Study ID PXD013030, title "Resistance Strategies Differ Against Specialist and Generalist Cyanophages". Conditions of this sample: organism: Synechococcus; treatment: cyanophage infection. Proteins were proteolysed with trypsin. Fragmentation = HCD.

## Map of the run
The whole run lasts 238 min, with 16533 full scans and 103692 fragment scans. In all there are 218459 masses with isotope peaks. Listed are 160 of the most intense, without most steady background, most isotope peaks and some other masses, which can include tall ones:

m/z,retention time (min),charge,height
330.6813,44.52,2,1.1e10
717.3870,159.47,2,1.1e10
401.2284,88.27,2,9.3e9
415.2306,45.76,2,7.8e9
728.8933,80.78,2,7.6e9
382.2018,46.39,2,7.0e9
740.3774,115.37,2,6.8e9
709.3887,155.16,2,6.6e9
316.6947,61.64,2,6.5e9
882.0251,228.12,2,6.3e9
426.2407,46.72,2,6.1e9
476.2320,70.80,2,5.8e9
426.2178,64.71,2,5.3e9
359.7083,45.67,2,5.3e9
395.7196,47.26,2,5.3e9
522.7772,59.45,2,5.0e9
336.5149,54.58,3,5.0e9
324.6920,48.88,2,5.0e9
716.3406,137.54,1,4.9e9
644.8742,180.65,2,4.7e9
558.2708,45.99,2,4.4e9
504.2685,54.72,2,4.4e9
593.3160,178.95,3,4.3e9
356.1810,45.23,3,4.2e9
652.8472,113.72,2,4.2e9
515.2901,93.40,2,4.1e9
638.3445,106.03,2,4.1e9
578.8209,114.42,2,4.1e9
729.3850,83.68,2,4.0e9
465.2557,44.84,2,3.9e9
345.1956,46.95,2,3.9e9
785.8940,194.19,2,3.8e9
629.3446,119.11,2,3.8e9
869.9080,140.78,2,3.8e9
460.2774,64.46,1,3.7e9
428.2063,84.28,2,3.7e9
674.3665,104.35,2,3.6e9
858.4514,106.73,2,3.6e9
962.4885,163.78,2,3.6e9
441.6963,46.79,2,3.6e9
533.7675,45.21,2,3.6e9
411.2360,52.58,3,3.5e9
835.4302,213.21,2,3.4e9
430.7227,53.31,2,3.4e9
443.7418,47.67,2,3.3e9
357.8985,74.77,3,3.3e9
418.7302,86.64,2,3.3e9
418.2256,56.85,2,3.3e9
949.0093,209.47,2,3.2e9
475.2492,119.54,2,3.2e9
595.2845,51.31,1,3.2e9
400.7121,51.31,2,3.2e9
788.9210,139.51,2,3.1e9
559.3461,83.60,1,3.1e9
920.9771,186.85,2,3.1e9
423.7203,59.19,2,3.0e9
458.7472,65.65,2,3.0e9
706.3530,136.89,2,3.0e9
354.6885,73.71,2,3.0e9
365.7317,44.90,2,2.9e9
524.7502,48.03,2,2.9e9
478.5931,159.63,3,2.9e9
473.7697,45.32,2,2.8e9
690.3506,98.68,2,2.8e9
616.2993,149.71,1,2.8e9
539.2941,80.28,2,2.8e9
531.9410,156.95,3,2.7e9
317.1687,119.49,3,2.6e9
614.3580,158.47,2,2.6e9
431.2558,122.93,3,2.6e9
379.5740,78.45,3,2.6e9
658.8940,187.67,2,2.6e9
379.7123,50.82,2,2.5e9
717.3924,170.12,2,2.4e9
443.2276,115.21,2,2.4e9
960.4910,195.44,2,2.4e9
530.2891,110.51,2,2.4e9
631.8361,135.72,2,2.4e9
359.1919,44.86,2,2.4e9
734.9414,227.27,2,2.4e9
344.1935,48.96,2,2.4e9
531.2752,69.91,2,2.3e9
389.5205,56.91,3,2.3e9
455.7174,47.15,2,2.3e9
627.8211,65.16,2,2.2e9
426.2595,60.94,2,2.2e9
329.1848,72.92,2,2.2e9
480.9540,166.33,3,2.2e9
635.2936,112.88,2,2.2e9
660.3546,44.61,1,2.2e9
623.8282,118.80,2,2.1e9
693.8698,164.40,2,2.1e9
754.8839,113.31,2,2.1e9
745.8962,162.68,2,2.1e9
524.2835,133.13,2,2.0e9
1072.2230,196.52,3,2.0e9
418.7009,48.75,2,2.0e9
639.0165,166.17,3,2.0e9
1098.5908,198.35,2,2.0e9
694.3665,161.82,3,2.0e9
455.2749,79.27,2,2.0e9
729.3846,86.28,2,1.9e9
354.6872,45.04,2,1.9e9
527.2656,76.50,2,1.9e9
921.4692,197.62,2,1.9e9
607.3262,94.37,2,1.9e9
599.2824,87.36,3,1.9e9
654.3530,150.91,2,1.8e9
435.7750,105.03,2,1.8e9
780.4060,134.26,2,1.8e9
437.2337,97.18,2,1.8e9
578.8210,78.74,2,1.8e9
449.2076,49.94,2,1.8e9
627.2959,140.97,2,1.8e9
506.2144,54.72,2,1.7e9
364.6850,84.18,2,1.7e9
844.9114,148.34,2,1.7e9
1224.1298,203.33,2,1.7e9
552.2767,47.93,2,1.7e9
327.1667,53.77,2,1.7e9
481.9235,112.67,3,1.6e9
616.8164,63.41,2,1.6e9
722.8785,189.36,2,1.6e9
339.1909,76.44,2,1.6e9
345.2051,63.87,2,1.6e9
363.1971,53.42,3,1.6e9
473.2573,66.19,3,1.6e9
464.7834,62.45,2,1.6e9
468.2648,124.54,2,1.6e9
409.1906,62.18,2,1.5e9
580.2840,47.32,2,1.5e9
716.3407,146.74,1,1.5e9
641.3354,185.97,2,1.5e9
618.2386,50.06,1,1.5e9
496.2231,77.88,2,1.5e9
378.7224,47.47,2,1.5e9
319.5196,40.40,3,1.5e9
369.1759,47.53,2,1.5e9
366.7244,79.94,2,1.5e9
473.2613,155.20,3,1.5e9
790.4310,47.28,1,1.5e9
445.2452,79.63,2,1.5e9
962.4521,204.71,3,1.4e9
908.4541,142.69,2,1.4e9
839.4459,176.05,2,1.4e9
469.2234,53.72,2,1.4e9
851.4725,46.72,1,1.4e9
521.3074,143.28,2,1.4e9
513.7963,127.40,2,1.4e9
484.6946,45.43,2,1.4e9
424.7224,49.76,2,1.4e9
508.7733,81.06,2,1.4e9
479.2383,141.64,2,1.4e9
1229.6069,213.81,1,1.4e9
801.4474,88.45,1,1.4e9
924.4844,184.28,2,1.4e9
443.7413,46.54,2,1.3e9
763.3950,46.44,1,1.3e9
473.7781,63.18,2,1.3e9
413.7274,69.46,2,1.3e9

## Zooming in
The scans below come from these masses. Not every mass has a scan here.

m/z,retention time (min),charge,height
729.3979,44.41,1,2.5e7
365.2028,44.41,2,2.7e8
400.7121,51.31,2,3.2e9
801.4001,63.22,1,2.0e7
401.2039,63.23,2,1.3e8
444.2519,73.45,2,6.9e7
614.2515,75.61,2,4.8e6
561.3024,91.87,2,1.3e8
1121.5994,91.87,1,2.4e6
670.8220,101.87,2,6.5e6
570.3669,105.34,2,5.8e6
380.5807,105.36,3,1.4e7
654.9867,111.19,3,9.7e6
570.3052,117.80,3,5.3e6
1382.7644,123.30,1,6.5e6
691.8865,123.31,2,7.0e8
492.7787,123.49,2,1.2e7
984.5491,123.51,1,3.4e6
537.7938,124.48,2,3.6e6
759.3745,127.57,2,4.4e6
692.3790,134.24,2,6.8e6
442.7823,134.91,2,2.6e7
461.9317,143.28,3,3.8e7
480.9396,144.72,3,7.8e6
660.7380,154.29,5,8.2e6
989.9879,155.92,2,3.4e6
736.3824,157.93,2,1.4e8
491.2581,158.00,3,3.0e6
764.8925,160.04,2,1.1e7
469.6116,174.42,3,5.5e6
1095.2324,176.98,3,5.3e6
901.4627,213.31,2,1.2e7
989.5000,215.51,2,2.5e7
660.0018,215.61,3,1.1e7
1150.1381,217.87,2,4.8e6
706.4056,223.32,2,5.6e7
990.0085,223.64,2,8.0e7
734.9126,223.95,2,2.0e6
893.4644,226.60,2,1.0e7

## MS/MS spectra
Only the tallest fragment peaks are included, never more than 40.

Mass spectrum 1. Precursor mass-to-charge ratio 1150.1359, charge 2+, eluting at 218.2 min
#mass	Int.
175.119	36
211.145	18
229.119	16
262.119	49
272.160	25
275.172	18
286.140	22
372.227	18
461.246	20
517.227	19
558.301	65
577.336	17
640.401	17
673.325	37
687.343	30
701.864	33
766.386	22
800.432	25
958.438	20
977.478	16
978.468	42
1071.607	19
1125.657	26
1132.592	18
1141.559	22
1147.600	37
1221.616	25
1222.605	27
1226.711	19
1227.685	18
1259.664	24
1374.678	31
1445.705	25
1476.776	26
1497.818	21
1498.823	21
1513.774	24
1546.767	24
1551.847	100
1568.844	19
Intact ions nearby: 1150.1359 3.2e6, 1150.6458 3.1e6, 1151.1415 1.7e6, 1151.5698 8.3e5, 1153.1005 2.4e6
Candidate sequences:
- SALLLAALTADGTTTVIEPAQSR (prob. 0.99)
Peak annotations:
* 175.119 = y1
* 272.160 = b3
* 461.246 = y4
* 558.301 = y5
* 640.401 = b7
* 687.343 = y6
* 800.432 = y7
* 1259.664 = y12
* 1374.678 = y13
* 1445.705 = y14
* 1546.767 = y15

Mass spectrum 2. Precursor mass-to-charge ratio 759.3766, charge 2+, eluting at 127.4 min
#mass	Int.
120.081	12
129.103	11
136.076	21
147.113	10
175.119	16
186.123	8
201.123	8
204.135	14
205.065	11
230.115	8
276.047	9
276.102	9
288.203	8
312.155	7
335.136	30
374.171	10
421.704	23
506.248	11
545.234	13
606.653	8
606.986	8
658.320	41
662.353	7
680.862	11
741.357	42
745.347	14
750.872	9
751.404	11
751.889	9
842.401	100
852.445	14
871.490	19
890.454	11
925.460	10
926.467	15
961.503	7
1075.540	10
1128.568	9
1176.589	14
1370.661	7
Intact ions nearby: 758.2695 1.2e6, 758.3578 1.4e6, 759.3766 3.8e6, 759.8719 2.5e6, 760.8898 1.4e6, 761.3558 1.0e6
Candidate sequences: no peptide assigned

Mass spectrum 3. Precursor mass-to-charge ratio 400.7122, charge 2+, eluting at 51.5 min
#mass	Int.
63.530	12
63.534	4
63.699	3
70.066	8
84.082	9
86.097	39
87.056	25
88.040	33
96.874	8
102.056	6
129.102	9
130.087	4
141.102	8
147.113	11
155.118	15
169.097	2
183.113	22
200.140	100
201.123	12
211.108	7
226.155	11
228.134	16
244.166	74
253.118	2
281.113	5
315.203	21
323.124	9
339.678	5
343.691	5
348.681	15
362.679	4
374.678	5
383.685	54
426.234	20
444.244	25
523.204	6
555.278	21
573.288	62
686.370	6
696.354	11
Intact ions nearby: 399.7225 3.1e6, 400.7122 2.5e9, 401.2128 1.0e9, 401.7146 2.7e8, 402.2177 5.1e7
Candidate sequences:
- NLEEAPK (prob. 0.99)
Peak annotations:
* 70.066 = P immonium
* 84.082 = K-NH3 immonium
* 86.097 = L/I immonium
* 87.056 = a1
* 102.056 = E immonium
* 129.102 = y1-H2O
* 130.087 = y1-NH3
* 141.102 = int AP-CO
* 147.113 = y1
* 169.097 = int AP
* 200.140 = a2
* 211.108 = b2-NH3
* 226.155 = y2-H2O
* 228.134 = b2
* 244.166 = y2
* 315.203 = y3
* 343.691 = y6^2+
* 426.234 = y4-H2O
* 444.244 = y4
* 555.278 = y5-H2O
* 573.288 = y5
* 686.370 = y6

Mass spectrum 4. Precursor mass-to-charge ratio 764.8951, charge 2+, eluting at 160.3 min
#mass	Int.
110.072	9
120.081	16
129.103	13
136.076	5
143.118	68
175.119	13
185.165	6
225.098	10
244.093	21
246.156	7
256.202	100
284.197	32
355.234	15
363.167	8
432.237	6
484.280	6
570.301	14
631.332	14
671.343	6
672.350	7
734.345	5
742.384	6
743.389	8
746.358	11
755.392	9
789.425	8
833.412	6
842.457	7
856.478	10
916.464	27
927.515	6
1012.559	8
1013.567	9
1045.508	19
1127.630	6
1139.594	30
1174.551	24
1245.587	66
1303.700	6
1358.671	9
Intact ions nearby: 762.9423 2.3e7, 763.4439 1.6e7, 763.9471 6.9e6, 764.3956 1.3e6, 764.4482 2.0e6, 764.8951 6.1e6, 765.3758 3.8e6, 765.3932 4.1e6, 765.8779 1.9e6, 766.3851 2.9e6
Candidate sequences:
- (cam)-LLAEEGLDQAWAR (prob. 0.85)
Peak annotations:
* 143.118 = a1
* 175.119 = y1
* 244.093 = int DQ
* 246.156 = y2
* 256.202 = a2
* 284.197 = b2
* 355.234 = b3
* 432.237 = y3
* 484.280 = b4
* 631.332 = y5
* 746.358 = y6
* 916.464 = y8
* 1045.508 = y9
* 1174.551 = y10
* 1245.587 = y11
* 1358.671 = y12

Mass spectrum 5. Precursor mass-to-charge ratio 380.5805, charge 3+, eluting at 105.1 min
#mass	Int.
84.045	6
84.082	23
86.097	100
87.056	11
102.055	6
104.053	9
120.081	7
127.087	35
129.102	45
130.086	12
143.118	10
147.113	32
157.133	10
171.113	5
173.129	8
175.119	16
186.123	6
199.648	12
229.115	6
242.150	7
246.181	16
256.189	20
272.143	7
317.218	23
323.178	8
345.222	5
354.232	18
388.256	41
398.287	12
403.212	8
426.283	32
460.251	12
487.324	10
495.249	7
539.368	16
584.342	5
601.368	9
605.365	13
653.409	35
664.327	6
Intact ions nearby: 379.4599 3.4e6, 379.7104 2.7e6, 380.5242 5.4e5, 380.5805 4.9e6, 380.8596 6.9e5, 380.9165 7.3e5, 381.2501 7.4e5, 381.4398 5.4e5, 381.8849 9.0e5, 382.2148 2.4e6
Candidate sequences:
- LRGVLNVAAVK (prob. 0.99)
Peak annotations:
* 84.082 = K-NH3 immonium
* 86.097 = L/I immonium
* 87.056 = N immonium
* 127.087 = b2-NH3^2+
* 129.102 = y1-H2O
* 130.086 = y1-NH3
* 143.118 = int VA-CO
* 147.113 = y1
* 171.113 = int VA
* 242.150 = int VAA
* 246.181 = y2
* 317.218 = y3
* 388.256 = y4
* 398.287 = a4
* 426.283 = b4
* 487.324 = y5
* 539.368 = b5
* 584.342 = y6-NH3
* 601.368 = y6
* 653.409 = b6

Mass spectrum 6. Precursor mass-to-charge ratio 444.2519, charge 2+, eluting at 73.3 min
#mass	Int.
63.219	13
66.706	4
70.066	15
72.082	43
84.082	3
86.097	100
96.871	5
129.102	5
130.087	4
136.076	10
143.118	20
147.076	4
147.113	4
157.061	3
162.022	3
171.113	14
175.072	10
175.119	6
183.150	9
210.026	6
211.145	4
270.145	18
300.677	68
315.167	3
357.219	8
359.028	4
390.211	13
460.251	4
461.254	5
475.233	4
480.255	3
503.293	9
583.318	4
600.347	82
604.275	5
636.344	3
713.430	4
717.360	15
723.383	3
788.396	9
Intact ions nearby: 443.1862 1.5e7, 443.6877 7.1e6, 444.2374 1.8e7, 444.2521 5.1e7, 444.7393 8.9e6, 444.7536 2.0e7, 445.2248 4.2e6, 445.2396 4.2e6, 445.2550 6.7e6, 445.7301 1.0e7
Candidate sequences:
- SSLPITNR (prob. 0.99)
Peak annotations:
* 70.066 = P immonium
* 86.097 = L/I immonium
* 147.076 = a2
* 157.061 = b2-H2O
* 175.072 = b2
* 175.119 = y1
* 183.150 = int LP-CO
* 211.145 = int LP
* 270.145 = b3-H2O
* 300.677 = y5^2+
* 357.219 = y6^2+
* 390.211 = y3
* 503.293 = y4
* 583.318 = y5-NH3
* 600.347 = y5
* 713.430 = y6

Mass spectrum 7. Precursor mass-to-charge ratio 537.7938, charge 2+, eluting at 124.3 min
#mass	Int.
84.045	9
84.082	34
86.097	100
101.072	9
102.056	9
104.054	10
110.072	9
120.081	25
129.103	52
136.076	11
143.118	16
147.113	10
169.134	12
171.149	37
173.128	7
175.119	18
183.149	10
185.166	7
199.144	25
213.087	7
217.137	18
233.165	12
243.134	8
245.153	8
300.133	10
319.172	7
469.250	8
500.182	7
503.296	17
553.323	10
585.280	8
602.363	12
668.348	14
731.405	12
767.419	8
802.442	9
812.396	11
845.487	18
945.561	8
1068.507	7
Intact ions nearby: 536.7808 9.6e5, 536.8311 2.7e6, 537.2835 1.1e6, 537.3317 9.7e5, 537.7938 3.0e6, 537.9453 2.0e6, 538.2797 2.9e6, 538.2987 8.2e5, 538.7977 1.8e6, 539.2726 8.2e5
Candidate sequences:
- ETLEVALSGR (prob. 0.99)
Peak annotations:
* 84.045 = E-H2O immonium
* 86.097 = L/I immonium
* 102.056 = a1
* 175.119 = y1
* 213.087 = b2-H2O
* 319.172 = y3
* 503.296 = y5
* 602.363 = y6
* 731.405 = y7

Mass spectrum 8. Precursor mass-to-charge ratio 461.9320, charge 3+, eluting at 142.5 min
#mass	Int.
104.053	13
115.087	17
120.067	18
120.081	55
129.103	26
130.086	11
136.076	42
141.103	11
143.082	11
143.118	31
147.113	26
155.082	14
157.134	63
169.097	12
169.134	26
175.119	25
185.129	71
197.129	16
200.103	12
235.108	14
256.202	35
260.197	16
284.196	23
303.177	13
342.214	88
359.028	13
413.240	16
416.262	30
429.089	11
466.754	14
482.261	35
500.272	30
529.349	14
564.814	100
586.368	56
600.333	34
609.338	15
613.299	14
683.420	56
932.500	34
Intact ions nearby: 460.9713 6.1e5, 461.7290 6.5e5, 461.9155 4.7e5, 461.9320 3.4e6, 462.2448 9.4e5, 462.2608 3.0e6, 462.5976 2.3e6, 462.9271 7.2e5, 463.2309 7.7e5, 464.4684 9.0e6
Candidate sequences:
- LAAPVSHVWYLK (prob. 0.99)
Peak annotations:
* 129.103 = y1-H2O
* 130.086 = y1-NH3
* 136.076 = Y immonium
* 147.113 = y1
* 157.134 = a2
* 185.129 = b2
* 260.197 = y2
* 466.754 = y7^2+
* 564.814 = y9^2+
* 600.333 = y10^2+
* 609.338 = y4
* 932.500 = y7

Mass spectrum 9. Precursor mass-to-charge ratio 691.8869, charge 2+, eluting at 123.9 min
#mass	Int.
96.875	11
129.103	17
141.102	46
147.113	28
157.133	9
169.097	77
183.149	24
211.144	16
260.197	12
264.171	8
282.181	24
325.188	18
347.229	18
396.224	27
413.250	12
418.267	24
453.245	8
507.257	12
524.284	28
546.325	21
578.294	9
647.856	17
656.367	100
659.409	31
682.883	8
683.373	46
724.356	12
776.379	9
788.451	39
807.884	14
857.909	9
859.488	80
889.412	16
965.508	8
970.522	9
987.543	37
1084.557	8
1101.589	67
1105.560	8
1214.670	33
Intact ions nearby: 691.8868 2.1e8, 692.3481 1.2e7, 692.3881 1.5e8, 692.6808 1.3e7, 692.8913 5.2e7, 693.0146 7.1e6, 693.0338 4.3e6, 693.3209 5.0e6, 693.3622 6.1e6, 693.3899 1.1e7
Candidate sequences:
- APLNQAEIQASIK (prob. 0.99)
Peak annotations:
* 129.103 = y1-H2O
* 141.102 = a2
* 147.113 = y1
* 169.097 = b2
* 183.149 = int PL-CO
* 211.144 = int PL
* 260.197 = y2
* 264.171 = b3-H2O
* 282.181 = b3
* 325.188 = int PLN
* 347.229 = y3
* 396.224 = b4
* 418.267 = y4
* 453.245 = int PLNQ
* 507.257 = b5-NH3
* 524.284 = b5
* 546.325 = y5
* 578.294 = b6-NH3
* 647.856 = y12-NH3^2+
* 656.367 = y12^2+
* 659.409 = y6
* 682.883 = prec-H2O^2+
* 683.373 = prec-NH3^2+
* 724.356 = b7
* 788.451 = y7
* 859.488 = y8
* 965.508 = b9
* 970.522 = y9-NH3
* 987.543 = y9
* 1084.557 = y10-NH3
* 1101.589 = y10
* 1105.560 = b11-H2O
* 1214.670 = y11

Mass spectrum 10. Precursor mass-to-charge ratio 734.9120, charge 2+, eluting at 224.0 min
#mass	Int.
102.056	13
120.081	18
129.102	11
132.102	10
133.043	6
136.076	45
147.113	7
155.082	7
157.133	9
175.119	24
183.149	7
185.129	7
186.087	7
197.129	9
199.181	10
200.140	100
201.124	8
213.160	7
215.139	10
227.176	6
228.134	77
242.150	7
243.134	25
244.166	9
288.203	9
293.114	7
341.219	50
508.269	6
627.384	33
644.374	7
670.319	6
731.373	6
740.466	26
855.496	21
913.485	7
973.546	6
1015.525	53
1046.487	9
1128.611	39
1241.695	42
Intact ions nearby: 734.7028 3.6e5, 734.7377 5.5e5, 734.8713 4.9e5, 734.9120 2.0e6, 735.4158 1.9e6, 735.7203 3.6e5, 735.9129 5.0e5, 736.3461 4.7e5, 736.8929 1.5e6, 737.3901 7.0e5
Candidate sequences:
- (cam)-GILLC(cam)DLPEILR (prob. 0.70)
Peak annotations:
* 102.056 = E immonium
* 133.043 = C(cam) immonium
* 175.119 = y1
* 199.181 = int IL-CO
* 200.140 = a2
* 215.139 = int EI-CO
* 227.176 = int IL
* 228.134 = b2
* 243.134 = int EI
* 288.203 = y2
* 341.219 = b3
* 508.269 = y8^2+
* 627.384 = y5
* 740.466 = y6
* 855.496 = y7
* 1015.525 = y8
* 1128.611 = y9
* 1241.695 = y10

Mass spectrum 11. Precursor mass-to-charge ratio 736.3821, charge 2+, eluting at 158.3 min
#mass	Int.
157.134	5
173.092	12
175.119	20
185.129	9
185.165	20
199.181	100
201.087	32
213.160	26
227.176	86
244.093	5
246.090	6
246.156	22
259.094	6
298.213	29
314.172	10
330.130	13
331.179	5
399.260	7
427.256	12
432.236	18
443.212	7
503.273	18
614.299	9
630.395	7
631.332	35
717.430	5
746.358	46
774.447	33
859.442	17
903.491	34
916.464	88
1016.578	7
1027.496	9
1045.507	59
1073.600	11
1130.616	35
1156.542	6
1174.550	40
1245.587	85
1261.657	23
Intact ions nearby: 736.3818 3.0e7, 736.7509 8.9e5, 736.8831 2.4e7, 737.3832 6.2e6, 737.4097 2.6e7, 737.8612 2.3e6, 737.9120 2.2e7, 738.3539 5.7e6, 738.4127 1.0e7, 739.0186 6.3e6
Compared with scan 4, the neutral mass is about 57.03 Da lighter. The peaks in common include scan 4's y2, y3, y5, y6, y8, y9, y10 and y11. Shifted by that mass: scan 4's b2 to 227.176, b3 to 298.213, b4 to 427.256.
Candidate sequences:
- LLAEEGLDQAWAR (prob. 0.99)
Peak annotations:
* 157.134 = int LA-CO
* 173.092 = int AE-CO
* 175.119 = y1
* 185.129 = int LA
* 199.181 = a2
* 201.087 = int AE
* 227.176 = b2
* 244.093 = int DQ
* 246.156 = y2
* 259.094 = int EE
* 298.213 = b3
* 314.172 = int LAE
* 330.130 = int AEE
* 399.260 = a4
* 427.256 = b4
* 432.236 = y3
* 443.212 = int LAEE
* 503.273 = y4
* 614.299 = y5-NH3
* 631.332 = y5
* 746.358 = y6
* 859.442 = y7
* 916.464 = y8
* 1027.496 = y9-H2O
* 1045.507 = y9
* 1156.542 = y10-H2O
* 1174.550 = y10
* 1245.587 = y11

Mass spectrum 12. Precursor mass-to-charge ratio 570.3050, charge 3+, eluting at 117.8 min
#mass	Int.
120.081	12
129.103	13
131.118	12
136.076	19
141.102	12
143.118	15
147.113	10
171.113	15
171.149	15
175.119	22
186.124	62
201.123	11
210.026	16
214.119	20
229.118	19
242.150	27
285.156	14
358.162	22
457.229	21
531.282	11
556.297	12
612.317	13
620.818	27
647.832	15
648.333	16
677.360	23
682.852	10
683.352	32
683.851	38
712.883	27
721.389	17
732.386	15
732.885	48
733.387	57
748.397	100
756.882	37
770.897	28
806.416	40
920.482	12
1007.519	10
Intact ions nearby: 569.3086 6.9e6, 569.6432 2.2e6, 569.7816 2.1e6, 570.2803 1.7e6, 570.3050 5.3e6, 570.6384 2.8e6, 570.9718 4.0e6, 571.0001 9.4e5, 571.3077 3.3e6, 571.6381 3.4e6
Candidate sequences:
- (cam)-GVAAIETIEAPGRPDR (prob. 0.25)
Peak annotations:
* 175.119 = y1
* 186.124 = a2
* 214.119 = b2
* 242.150 = int VAA
* 285.156 = b3
* 556.297 = y10^2+
* 620.818 = y11^2+
* 677.360 = y12^2+
* 712.883 = y13^2+
* 748.397 = y14^2+

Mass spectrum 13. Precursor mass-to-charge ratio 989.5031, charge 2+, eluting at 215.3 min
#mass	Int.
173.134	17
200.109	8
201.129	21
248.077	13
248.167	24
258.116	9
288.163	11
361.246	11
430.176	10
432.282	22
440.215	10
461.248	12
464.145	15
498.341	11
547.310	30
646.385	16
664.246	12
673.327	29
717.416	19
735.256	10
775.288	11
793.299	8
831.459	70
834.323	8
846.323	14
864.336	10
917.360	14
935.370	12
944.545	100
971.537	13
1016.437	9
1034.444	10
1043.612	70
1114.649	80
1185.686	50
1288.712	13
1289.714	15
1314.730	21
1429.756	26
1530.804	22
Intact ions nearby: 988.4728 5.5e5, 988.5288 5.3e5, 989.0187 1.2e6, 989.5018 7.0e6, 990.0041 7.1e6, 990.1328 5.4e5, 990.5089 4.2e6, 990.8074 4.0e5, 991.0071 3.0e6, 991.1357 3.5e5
Candidate sequences:
- SLSC(cam)TDEAAVINAVDAITK (prob. 0.90)
Peak annotations:
* 361.246 = y3
* 430.176 = b4-H2O
* 432.282 = y4
* 464.145 = int SC(cam)TD
* 547.310 = y5
* 717.416 = y7
* 775.288 = b7-H2O
* 793.299 = b7
* 831.459 = y8
* 864.336 = b8
* 917.360 = b9-H2O
* 944.545 = y9
* 1016.437 = b10-H2O
* 1034.444 = b10
* 1043.612 = y10
* 1114.649 = y11
* 1185.686 = y12
* 1314.730 = y13
* 1429.756 = y14
* 1530.804 = y15

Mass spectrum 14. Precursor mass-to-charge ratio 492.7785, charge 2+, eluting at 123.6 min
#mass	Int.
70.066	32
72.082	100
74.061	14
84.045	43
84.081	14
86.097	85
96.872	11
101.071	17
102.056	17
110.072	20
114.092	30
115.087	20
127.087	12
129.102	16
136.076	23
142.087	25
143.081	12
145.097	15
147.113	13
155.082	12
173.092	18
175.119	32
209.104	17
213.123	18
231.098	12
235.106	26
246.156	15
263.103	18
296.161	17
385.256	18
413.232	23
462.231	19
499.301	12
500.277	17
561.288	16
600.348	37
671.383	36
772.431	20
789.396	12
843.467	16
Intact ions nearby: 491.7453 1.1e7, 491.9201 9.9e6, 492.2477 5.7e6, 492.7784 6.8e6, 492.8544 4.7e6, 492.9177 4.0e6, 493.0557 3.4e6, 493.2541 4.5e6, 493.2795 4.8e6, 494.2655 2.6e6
Candidate sequences:
- (ac)-VATATNPLR (prob. 0.99)
Peak annotations:
* 70.066 = P immonium
* 72.082 = V immonium
* 74.061 = T immonium
* 86.097 = L/I immonium
* 114.092 = a1
* 142.087 = b1
* 145.097 = int AT-CO
* 155.082 = int AT-H2O
* 173.092 = int AT
* 175.119 = y1
* 213.123 = b2
* 296.161 = b3-H2O
* 385.256 = y3
* 413.232 = y8-H2O^2+
* 499.301 = y4
* 600.348 = y5
* 671.383 = y6
* 772.431 = y7
* 843.467 = y8

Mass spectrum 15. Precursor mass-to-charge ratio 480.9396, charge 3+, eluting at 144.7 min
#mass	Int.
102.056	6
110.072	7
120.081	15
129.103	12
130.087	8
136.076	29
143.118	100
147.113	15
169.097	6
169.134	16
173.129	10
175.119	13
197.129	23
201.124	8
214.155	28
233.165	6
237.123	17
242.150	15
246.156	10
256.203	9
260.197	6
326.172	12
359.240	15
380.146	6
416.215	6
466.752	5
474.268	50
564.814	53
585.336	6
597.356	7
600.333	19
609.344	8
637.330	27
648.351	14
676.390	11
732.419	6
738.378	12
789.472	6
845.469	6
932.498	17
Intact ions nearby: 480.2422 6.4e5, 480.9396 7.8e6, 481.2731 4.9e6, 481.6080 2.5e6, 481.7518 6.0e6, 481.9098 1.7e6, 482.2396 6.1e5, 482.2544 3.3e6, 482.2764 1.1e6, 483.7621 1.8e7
Compared with scan 8, this peptide measures about 57.02 Da heavier. Recurring here: that scan's y1, y2, y4, y7, y7^2+, y9^2+ and y10^2+. Moved by the same mass: scan 8's b2 to 242.150.
Candidate sequences:
- (cam)-LAAPVSHVWYLK (prob. 0.65)
Peak annotations:
* 110.072 = H immonium
* 129.103 = y1-H2O
* 130.087 = y1-NH3
* 136.076 = Y immonium
* 143.118 = a1
* 147.113 = y1
* 169.097 = int AP
* 169.134 = int PV-CO
* 197.129 = int PV
* 214.155 = a2
* 242.150 = b2
* 260.197 = y2
* 466.752 = y7^2+
* 564.814 = y9^2+
* 600.333 = y10^2+
* 609.344 = y4
* 845.469 = y6
* 932.498 = y7

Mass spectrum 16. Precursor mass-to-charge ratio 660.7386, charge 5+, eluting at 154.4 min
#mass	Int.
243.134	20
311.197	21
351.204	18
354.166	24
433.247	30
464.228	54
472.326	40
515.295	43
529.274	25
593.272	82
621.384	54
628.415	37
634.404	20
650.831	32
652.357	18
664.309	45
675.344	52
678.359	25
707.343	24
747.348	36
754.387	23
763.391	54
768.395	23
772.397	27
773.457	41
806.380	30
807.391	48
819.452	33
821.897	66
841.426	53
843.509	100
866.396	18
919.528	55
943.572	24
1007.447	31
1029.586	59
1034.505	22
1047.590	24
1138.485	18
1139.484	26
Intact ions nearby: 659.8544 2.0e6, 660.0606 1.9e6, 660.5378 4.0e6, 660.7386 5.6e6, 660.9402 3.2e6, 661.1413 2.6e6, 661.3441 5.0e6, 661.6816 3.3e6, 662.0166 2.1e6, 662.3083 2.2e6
Candidate sequences:
- ITHDRPVPLPGDGSTITQLGHVDDLAEAM(ox)AR at M+1 (prob. 0.90)
Peak annotations:
* 464.228 = y4
* 515.295 = b9^2+
* 529.274 = y5-CH4SO
* 593.272 = y5
* 664.309 = y6
* 675.344 = y13-CH4SO^2+
* 678.359 = b13^2+
* 707.343 = y13^2+
* 763.391 = b15-H2O^2+
* 772.397 = b15^2+
* 819.452 = b7
* 821.897 = y15^2+
* 841.426 = b24^3+
* 1007.447 = y9
* 1029.586 = b9

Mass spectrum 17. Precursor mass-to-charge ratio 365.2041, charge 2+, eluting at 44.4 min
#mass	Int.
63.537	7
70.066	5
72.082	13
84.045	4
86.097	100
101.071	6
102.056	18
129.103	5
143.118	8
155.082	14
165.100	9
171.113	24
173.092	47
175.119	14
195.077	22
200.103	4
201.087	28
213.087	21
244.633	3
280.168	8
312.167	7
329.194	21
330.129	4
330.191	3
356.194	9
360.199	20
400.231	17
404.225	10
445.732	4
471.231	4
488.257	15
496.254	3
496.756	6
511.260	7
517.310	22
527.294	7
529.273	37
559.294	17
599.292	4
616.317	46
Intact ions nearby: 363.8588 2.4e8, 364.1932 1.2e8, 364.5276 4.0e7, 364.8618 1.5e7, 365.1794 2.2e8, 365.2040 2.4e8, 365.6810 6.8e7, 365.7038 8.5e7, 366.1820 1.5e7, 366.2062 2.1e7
Candidate sequences:
- LGAQGQR (prob. 0.99)
Peak annotations:
* 84.045 = Q-NH3 immonium
* 86.097 = L/I immonium
* 101.071 = Q immonium
* 143.118 = a2
* 171.113 = b2
* 175.119 = y1
* 200.103 = int AQ
* 244.633 = y4^2+
* 360.199 = y3
* 471.231 = y4-NH3
* 488.257 = y4
* 559.294 = y5
* 599.292 = y6-NH3
* 616.317 = y6
Apparently also in the isolation window: AEEAPGR, charge 2, m/z 365.18; its peaks: b2 201.087, y3 329.194, b3 330.129, y4 400.231, y5 529.273

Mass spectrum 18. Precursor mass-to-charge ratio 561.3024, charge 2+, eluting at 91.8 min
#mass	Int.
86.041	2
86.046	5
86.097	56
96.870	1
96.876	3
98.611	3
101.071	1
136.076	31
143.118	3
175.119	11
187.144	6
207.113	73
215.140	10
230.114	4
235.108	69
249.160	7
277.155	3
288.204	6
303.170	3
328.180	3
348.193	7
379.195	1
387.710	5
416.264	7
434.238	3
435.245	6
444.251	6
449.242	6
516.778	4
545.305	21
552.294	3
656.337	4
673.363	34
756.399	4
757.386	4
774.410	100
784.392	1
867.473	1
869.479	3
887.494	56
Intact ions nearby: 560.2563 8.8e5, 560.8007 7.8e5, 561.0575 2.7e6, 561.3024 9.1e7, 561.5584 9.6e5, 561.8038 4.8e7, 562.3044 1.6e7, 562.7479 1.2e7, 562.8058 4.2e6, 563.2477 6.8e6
Candidate sequences:
- AYITQEQIR (prob. 0.99)
Peak annotations:
* 86.097 = L/I immonium
* 101.071 = Q immonium
* 136.076 = Y immonium
* 175.119 = y1
* 187.144 = int IT-CO
* 207.113 = a2
* 215.140 = int IT
* 230.114 = int TQ
* 235.108 = b2
* 249.160 = int YI-CO
* 277.155 = int YI
* 288.204 = y2
* 328.180 = y5-H2O^2+
* 348.193 = b3
* 379.195 = y6-NH3^2+
* 387.710 = y6^2+
* 416.264 = y3
* 435.245 = y7-H2O^2+
* 444.251 = y7^2+
* 449.242 = b4
* 516.778 = y8-H2O^2+
* 545.305 = y4
* 552.294 = prec-H2O^2+
* 656.337 = y5-NH3
* 673.363 = y5
* 756.399 = y6-H2O
* 757.386 = y6-NH3
* 774.410 = y6
* 869.479 = y7-H2O
* 887.494 = y7

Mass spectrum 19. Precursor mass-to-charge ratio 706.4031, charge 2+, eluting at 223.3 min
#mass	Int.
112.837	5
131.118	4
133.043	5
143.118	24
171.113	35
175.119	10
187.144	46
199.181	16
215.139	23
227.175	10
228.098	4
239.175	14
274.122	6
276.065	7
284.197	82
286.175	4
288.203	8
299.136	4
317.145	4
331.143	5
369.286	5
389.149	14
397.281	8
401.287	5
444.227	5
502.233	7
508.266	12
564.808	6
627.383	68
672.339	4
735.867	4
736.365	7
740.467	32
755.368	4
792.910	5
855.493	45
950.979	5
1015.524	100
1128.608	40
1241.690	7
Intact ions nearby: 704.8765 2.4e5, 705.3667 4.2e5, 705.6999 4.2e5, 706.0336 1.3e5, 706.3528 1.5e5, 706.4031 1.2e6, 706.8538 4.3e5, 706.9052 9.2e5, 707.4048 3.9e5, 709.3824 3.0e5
Candidate sequences:
- GILLC(cam)DLPEILR (prob. 0.99)
Peak annotations:
* 133.043 = C(cam) immonium
* 143.118 = a2
* 171.113 = b2
* 175.119 = y1
* 199.181 = int IL-CO
* 227.175 = int IL
* 274.122 = int LC(cam)
* 276.065 = int C(cam)D
* 284.197 = b3
* 288.203 = y2
* 369.286 = a4
* 389.149 = int LC(cam)D
* 397.281 = b4
* 401.287 = y3
* 502.233 = int LLC(cam)D
* 508.266 = y8^2+
* 564.808 = y9^2+
* 627.383 = y5
* 672.339 = b6
* 740.467 = y6
* 855.493 = y7
* 1015.524 = y8
* 1128.608 = y9
* 1241.690 = y10

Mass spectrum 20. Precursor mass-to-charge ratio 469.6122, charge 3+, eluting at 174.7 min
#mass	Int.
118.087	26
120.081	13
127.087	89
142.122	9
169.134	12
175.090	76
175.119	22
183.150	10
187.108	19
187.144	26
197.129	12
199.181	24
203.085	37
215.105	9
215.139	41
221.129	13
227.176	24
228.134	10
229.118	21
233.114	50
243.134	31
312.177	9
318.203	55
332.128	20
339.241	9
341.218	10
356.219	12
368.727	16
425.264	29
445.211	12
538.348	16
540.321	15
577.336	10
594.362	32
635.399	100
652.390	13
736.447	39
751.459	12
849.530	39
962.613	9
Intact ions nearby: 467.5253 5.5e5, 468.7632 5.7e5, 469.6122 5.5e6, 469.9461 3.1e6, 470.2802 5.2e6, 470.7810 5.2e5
Candidate sequences:
- AMELILTPIIHR (prob. 0.99)
Peak annotations:
* 175.090 = a2
* 175.119 = y1
* 187.144 = int LT-CO
* 197.129 = int LT-H2O
* 199.181 = int LI-CO
* 203.085 = b2
* 215.139 = int LT
* 227.176 = int LI
* 243.134 = int EL
* 312.177 = y2
* 318.203 = y5^2+
* 332.128 = b3
* 356.219 = int ELI
* 368.727 = y6^2+
* 425.264 = y3
* 445.211 = b4
* 538.348 = y4
* 594.362 = y10-NH3^2+
* 635.399 = y5
* 736.447 = y6
* 849.530 = y7
* 962.613 = y8

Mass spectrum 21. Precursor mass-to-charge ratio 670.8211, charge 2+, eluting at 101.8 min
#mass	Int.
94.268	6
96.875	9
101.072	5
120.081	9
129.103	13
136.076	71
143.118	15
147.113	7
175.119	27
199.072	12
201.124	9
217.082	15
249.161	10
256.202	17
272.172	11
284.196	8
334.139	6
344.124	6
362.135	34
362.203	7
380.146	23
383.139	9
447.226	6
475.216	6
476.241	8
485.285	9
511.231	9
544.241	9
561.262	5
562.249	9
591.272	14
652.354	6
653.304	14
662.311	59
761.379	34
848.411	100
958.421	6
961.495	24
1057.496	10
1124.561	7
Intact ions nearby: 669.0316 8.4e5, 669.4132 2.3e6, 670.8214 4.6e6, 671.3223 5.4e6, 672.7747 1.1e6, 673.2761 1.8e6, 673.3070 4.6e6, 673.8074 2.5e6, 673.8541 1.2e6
Candidate sequences:
- ESYLSVADNSGAK (prob. 0.99)
Peak annotations:
* 129.103 = y1-H2O
* 136.076 = Y immonium
* 147.113 = y1
* 199.072 = b2-H2O
* 201.124 = y2-NH3
* 217.082 = b2
* 362.135 = b3-H2O
* 362.203 = y4
* 380.146 = b3
* 475.216 = b4-H2O
* 562.249 = b5-H2O
* 591.272 = y6
* 662.311 = y7
* 761.379 = y8
* 848.411 = y9
* 961.495 = y10
* 1124.561 = y11

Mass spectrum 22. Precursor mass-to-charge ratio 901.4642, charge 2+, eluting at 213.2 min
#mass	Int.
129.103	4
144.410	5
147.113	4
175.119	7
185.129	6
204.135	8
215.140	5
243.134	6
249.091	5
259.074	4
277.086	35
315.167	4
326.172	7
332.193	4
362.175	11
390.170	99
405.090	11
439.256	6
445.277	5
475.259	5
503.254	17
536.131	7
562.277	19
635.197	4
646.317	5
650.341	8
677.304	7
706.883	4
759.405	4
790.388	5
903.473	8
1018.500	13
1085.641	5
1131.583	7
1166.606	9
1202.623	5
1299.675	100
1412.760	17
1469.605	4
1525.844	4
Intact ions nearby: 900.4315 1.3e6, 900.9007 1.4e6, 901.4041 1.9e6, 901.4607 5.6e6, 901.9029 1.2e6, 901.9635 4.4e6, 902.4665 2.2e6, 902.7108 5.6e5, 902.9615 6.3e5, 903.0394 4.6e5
Candidate sequences:
- M(ox)EILPAIDLLDGAC(cam)VR (prob. 0.99)
Peak annotations:
* 175.119 = y1
* 185.129 = int AI
* 215.140 = int EI-CO
* 243.134 = int EI
* 249.091 = a2
* 259.074 = b2-H2O
* 277.086 = b2
* 326.172 = b3-CH4SO
* 362.175 = a3
* 390.170 = b3
* 439.256 = b4-CH4SO
* 475.259 = a4
* 503.254 = b4
* 562.277 = y5
* 650.341 = y12^2+
* 677.304 = y6
* 706.883 = y13^2+
* 790.388 = y7
* 903.473 = y8
* 1018.500 = y9
* 1131.583 = y10
* 1202.623 = y11
* 1299.675 = y12
* 1412.760 = y13
* 1525.844 = y14

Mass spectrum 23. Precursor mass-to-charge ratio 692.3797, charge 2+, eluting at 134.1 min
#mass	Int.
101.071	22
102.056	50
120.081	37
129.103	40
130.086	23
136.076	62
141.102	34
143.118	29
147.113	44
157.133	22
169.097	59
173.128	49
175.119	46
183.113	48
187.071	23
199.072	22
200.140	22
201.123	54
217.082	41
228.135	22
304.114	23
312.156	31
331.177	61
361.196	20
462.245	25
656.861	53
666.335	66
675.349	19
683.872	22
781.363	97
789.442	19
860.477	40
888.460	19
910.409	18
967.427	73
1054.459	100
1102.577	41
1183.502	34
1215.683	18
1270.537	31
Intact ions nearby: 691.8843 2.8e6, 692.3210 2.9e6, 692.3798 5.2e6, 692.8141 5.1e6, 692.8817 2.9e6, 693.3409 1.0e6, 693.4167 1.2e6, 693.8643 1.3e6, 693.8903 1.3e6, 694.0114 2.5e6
Against scan 9, this peptide measures about 0.99 Da heavier. Recurring here: scan 9's b2 and y1. Moved by the same mass, divided by the ion's charge: that scan's y7 to 789.442, y8 to 860.477, y10 to 1102.577, y12^2+ to 656.861.
Candidate sequences:
- APLNQAEIQ(deam)ASIK (prob. 0.90)
Peak annotations:
* 101.071 = Q immonium
* 102.056 = E immonium
* 129.103 = y1-H2O
* 130.086 = y1-NH3
* 141.102 = a2
* 147.113 = y1
* 169.097 = b2
* 656.861 = y12^2+
* 683.872 = prec-NH3^2+
* 789.442 = y7
* 860.477 = y8
* 1102.577 = y10

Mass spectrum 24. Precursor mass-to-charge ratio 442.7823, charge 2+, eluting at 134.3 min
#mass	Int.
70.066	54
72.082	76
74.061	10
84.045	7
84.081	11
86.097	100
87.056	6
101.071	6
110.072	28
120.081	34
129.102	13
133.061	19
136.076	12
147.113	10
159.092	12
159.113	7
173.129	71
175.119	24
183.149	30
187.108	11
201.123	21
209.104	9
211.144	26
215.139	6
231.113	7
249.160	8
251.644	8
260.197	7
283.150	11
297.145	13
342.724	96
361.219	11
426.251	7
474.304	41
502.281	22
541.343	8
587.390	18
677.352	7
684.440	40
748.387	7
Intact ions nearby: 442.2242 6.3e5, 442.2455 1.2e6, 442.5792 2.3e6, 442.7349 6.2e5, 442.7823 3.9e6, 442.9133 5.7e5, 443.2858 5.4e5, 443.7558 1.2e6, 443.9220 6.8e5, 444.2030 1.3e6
Candidate sequences:
- VTPKAQLK (prob. 0.60)
Peak annotations:
* 70.066 = P immonium
* 72.082 = V immonium
* 74.061 = T immonium
* 84.045 = Q-NH3 immonium
* 84.081 = K-NH3 immonium
* 86.097 = L/I immonium
* 101.071 = Q immonium
* 129.102 = y1-H2O
* 147.113 = y1
* 173.129 = a2
* 201.123 = b2
* 249.160 = b5^2+
* 260.197 = y2
* 342.724 = y6^2+
* 361.219 = b7-NH3^2+
* 587.390 = y5
* 684.440 = y6

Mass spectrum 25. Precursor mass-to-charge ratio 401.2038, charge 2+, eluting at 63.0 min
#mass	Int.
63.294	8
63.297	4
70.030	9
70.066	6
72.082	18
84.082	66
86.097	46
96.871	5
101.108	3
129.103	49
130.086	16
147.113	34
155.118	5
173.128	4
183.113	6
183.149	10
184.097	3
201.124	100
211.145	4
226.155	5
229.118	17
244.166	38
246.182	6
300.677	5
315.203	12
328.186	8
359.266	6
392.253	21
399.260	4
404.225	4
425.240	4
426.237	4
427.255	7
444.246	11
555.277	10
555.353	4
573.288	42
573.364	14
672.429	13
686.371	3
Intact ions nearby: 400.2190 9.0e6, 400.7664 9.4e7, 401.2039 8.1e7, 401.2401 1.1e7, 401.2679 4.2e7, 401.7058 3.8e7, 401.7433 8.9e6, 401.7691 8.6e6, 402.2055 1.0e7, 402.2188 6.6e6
Against scan 3, the neutral mass is about 0.98 Da heavier. The peaks in common include scan 3's y1, y2, y3, y4, y5 and y6. Moved by the same mass: that scan's b2 to 229.118.
Candidate sequences:
- N(deam)LEEAPK (prob. 0.99)
Peak annotations:
* 70.066 = P immonium
* 84.082 = K-NH3 immonium
* 86.097 = L/I immonium
* 101.108 = K immonium
* 129.103 = y1-H2O
* 130.086 = y1-NH3
* 147.113 = y1
* 201.124 = a2
* 226.155 = y2-H2O
* 229.118 = b2
* 244.166 = y2
* 315.203 = y3
* 426.237 = y4-H2O
* 444.246 = y4
* 555.277 = y5-H2O
* 573.288 = y5
* 686.371 = y6

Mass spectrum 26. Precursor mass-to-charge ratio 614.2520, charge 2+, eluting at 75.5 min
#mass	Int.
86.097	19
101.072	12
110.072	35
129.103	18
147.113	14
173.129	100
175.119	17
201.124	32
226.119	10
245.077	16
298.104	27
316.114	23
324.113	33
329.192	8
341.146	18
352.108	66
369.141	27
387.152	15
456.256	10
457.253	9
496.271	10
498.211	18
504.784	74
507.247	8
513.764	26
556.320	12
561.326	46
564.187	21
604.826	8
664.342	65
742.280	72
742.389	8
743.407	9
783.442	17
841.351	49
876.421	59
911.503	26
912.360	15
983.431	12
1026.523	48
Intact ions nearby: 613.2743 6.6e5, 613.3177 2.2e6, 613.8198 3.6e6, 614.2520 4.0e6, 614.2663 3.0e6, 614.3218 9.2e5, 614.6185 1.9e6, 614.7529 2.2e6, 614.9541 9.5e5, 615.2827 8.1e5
Candidate sequences:
- EDAAVEDYC(cam)R (prob. 0.99)
Peak annotations:
* 175.119 = y1
* 245.077 = b2
* 298.104 = b3-H2O
* 316.114 = b3
* 369.141 = b4-H2O
* 387.152 = b4
* 498.211 = y3
* 742.280 = y5
* 841.351 = y6
* 983.431 = y8

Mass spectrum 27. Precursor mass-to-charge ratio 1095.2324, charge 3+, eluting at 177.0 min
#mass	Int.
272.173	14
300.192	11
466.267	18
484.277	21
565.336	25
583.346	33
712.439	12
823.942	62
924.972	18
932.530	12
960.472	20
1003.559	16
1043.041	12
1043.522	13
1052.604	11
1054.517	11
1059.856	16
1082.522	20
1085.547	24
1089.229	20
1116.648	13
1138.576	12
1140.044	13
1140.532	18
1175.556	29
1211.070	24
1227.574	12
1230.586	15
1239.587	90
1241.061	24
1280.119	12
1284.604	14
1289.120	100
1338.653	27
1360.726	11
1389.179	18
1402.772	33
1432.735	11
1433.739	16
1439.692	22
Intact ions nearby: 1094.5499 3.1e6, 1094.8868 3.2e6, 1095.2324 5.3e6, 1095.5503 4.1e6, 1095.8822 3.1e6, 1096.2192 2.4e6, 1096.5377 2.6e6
Candidate sequences:
- ITHDRPVPLPGDGSTITQLGHVDDLAEAMAR at M+1 (prob. 0.60)
Peak annotations:
* 1089.229 = prec-NH3^3+
* 1175.556 = y23-NH3^2+
* 1227.574 = y11
* 1284.604 = y12

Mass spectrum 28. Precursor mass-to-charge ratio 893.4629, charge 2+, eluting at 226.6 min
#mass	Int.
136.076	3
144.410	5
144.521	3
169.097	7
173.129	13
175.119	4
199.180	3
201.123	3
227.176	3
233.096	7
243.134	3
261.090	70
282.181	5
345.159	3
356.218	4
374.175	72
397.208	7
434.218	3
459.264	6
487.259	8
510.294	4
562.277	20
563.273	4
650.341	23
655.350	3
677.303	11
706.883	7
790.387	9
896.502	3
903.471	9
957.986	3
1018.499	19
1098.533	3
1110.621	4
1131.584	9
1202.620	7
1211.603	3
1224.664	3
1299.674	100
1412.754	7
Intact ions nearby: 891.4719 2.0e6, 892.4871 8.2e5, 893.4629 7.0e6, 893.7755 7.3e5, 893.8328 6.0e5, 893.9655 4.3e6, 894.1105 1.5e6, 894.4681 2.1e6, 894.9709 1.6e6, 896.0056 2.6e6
Compared with scan 22, this peptide measures about 16.00 Da lighter. Shared peaks include that scan's y8, y9, y10, y11, y12, y12^2+, y13 and y13^2+. Moved by the same mass: scan 22's b2 to 261.090, b3 to 374.175, b4 to 487.259.
Candidate sequences:
- MEILPAIDLLDGAC(cam)VR (prob. 0.99)
Peak annotations:
* 169.097 = int PA
* 175.119 = y1
* 199.180 = int IL-CO
* 227.176 = int IL
* 233.096 = a2
* 243.134 = int EI
* 261.090 = b2
* 282.181 = int LPA
* 356.218 = int EIL
* 374.175 = b3
* 397.208 = int PAID
* 434.218 = y3
* 459.264 = a4
* 487.259 = b4
* 510.294 = int PAIDL
* 562.277 = y5
* 650.341 = y12^2+
* 655.350 = b6
* 677.303 = y6
* 706.883 = y13^2+
* 790.387 = y7
* 903.471 = y8
* 1018.499 = y9
* 1131.584 = y10
* 1202.620 = y11
* 1224.664 = b11
* 1299.674 = y12
* 1412.754 = y13

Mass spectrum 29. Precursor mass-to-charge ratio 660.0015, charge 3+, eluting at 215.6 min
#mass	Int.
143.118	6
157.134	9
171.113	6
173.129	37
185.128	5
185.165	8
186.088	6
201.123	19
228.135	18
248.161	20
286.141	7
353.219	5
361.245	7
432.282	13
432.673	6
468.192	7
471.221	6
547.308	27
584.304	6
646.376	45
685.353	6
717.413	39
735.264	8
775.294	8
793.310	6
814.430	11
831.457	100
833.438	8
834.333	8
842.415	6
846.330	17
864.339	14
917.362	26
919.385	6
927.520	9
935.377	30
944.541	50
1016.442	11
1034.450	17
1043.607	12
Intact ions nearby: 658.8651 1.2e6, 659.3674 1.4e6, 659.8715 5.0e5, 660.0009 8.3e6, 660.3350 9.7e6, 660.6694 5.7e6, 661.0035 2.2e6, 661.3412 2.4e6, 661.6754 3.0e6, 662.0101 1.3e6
The same neutral mass as scan 13, in a different charge state and at about the same time. Recurring here: that scan's b10, y3, y4, y5, y7, y8, y9 and y10.
Candidate sequences:
- SLSC(cam)TDEAAVINAVDAITK (prob. 0.99)
Peak annotations:
* 143.118 = int AV-CO
* 157.134 = int AI-CO
* 171.113 = int AV
* 173.129 = a2
* 185.128 = int AI
* 186.088 = int NA
* 201.123 = b2
* 228.135 = int IN
* 248.161 = y2
* 286.141 = int AVD
* 361.245 = y3
* 432.282 = y4
* 547.308 = y5
* 646.376 = y6
* 717.413 = y7
* 775.294 = b7-H2O
* 793.310 = b7
* 814.430 = y8-NH3
* 831.457 = y8
* 846.330 = b8-H2O
* 864.339 = b8
* 917.362 = b9-H2O
* 927.520 = y9-NH3
* 935.377 = b9
* 944.541 = y9
* 1016.442 = b10-H2O
* 1034.450 = b10
* 1043.607 = y10

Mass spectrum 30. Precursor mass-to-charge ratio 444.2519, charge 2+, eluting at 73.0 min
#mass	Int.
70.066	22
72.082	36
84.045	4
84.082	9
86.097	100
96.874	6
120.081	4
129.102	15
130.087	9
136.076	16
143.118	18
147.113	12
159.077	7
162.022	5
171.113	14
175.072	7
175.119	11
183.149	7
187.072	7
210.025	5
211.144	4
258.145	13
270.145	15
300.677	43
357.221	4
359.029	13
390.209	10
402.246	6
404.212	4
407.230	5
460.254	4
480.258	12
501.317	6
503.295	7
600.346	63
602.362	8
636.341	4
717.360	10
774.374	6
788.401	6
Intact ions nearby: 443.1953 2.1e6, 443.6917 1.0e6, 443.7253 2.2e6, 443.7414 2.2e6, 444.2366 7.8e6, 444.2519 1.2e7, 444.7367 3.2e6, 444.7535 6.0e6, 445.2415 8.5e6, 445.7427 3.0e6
The same precursor as scan 6 and at about the same time. Recurring here: that scan's b2, y1, y3, y4, y5, y5^2+ and y6^2+.
Candidate sequences:
- SSLPITNR (prob. 0.99)
Peak annotations:
* 70.066 = P immonium
* 86.097 = L/I immonium
* 175.072 = b2
* 175.119 = y1
* 183.149 = int LP-CO
* 211.144 = int LP
* 270.145 = b3-H2O
* 300.677 = y5^2+
* 357.221 = y6^2+
* 390.209 = y3
* 503.295 = y4
* 600.346 = y5

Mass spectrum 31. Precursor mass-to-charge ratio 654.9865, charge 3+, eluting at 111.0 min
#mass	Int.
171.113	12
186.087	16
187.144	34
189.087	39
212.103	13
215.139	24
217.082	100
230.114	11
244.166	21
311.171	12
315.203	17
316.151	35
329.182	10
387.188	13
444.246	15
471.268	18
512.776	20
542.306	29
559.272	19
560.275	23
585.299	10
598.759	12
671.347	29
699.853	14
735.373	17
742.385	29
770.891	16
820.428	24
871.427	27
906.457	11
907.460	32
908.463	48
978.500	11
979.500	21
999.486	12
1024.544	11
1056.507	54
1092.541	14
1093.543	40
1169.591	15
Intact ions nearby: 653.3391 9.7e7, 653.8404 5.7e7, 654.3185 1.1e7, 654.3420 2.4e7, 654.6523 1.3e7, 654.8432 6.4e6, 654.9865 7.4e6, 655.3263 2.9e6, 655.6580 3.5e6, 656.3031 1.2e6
Candidate sequences: not identified

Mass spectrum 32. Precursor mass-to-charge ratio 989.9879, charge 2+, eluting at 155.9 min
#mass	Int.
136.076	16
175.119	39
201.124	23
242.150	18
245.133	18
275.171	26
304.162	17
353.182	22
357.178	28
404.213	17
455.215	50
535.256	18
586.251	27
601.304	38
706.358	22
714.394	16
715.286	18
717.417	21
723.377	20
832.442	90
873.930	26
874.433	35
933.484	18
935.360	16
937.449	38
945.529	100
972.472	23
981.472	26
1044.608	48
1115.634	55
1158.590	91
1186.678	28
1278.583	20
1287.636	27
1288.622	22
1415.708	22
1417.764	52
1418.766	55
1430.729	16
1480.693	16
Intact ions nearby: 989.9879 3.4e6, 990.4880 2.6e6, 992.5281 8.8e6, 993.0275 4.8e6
Compared with scan 13, the neutral mass is about 0.97 Da heavier. The peaks in common include that scan's y7. Shifted by that mass: that scan's y8 to 832.442, y9 to 945.529, y11 to 1115.634, y12 to 1186.678, y14 to 1430.729.
Candidate sequences:
- SLSC(cam)TDEAAVIN(deam)AVDAITK (prob. 0.90)
Peak annotations:
* 201.124 = b2
* 242.150 = int AAV
* 357.178 = int AVDA
* 717.417 = y7
* 832.442 = y8
* 945.529 = y9
* 981.472 = prec-NH3^2+
* 1044.608 = y10
* 1115.634 = y11
* 1186.678 = y12
* 1430.729 = y14

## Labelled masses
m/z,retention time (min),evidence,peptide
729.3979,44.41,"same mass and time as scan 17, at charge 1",LGAQGQR
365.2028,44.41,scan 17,LGAQGQR
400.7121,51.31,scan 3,NLEEAPK
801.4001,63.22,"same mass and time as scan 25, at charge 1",N(deam)LEEAPK
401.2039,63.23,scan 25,N(deam)LEEAPK
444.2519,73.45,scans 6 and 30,SSLPITNR
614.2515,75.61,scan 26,EDAAVEDYC(cam)R
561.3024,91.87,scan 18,AYITQEQIR
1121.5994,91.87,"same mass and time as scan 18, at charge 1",AYITQEQIR
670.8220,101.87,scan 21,ESYLSVADNSGAK
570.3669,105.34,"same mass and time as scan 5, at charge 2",LRGVLNVAAVK
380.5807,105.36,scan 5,LRGVLNVAAVK
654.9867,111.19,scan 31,unlabelled
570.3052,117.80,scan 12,(cam)-GVAAIETIEAPGRPDR (only a guess)
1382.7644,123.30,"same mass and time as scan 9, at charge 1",APLNQAEIQASIK
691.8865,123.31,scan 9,APLNQAEIQASIK
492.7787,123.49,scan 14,(ac)-VATATNPLR
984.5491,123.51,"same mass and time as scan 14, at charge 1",(ac)-VATATNPLR
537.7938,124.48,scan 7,ETLEVALSGR
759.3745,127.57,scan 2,unlabelled
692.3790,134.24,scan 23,APLNQAEIQ(deam)ASIK
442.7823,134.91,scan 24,VTPKAQLK (uncertain)
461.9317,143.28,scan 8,LAAPVSHVWYLK
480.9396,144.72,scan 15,(cam)-LAAPVSHVWYLK (uncertain)
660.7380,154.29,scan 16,ITHDRPVPLPGDGSTITQLGHVDDLAEAM(ox)AR at M+1
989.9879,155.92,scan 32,SLSC(cam)TDEAAVIN(deam)AVDAITK
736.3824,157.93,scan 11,LLAEEGLDQAWAR
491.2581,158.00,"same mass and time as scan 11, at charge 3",LLAEEGLDQAWAR
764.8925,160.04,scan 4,(cam)-LLAEEGLDQAWAR
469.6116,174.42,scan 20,AMELILTPIIHR
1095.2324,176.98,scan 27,ITHDRPVPLPGDGSTITQLGHVDDLAEAMAR at M+1 (uncertain)
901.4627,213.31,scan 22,M(ox)EILPAIDLLDGAC(cam)VR
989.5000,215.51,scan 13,SLSC(cam)TDEAAVINAVDAITK
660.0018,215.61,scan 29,SLSC(cam)TDEAAVINAVDAITK
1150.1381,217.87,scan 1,SALLLAALTADGTTTVIEPAQSR
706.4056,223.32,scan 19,GILLC(cam)DLPEILR
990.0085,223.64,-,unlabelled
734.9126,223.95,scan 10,(cam)-GILLC(cam)DLPEILR (uncertain)
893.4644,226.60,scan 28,MEILPAIDLLDGAC(cam)VR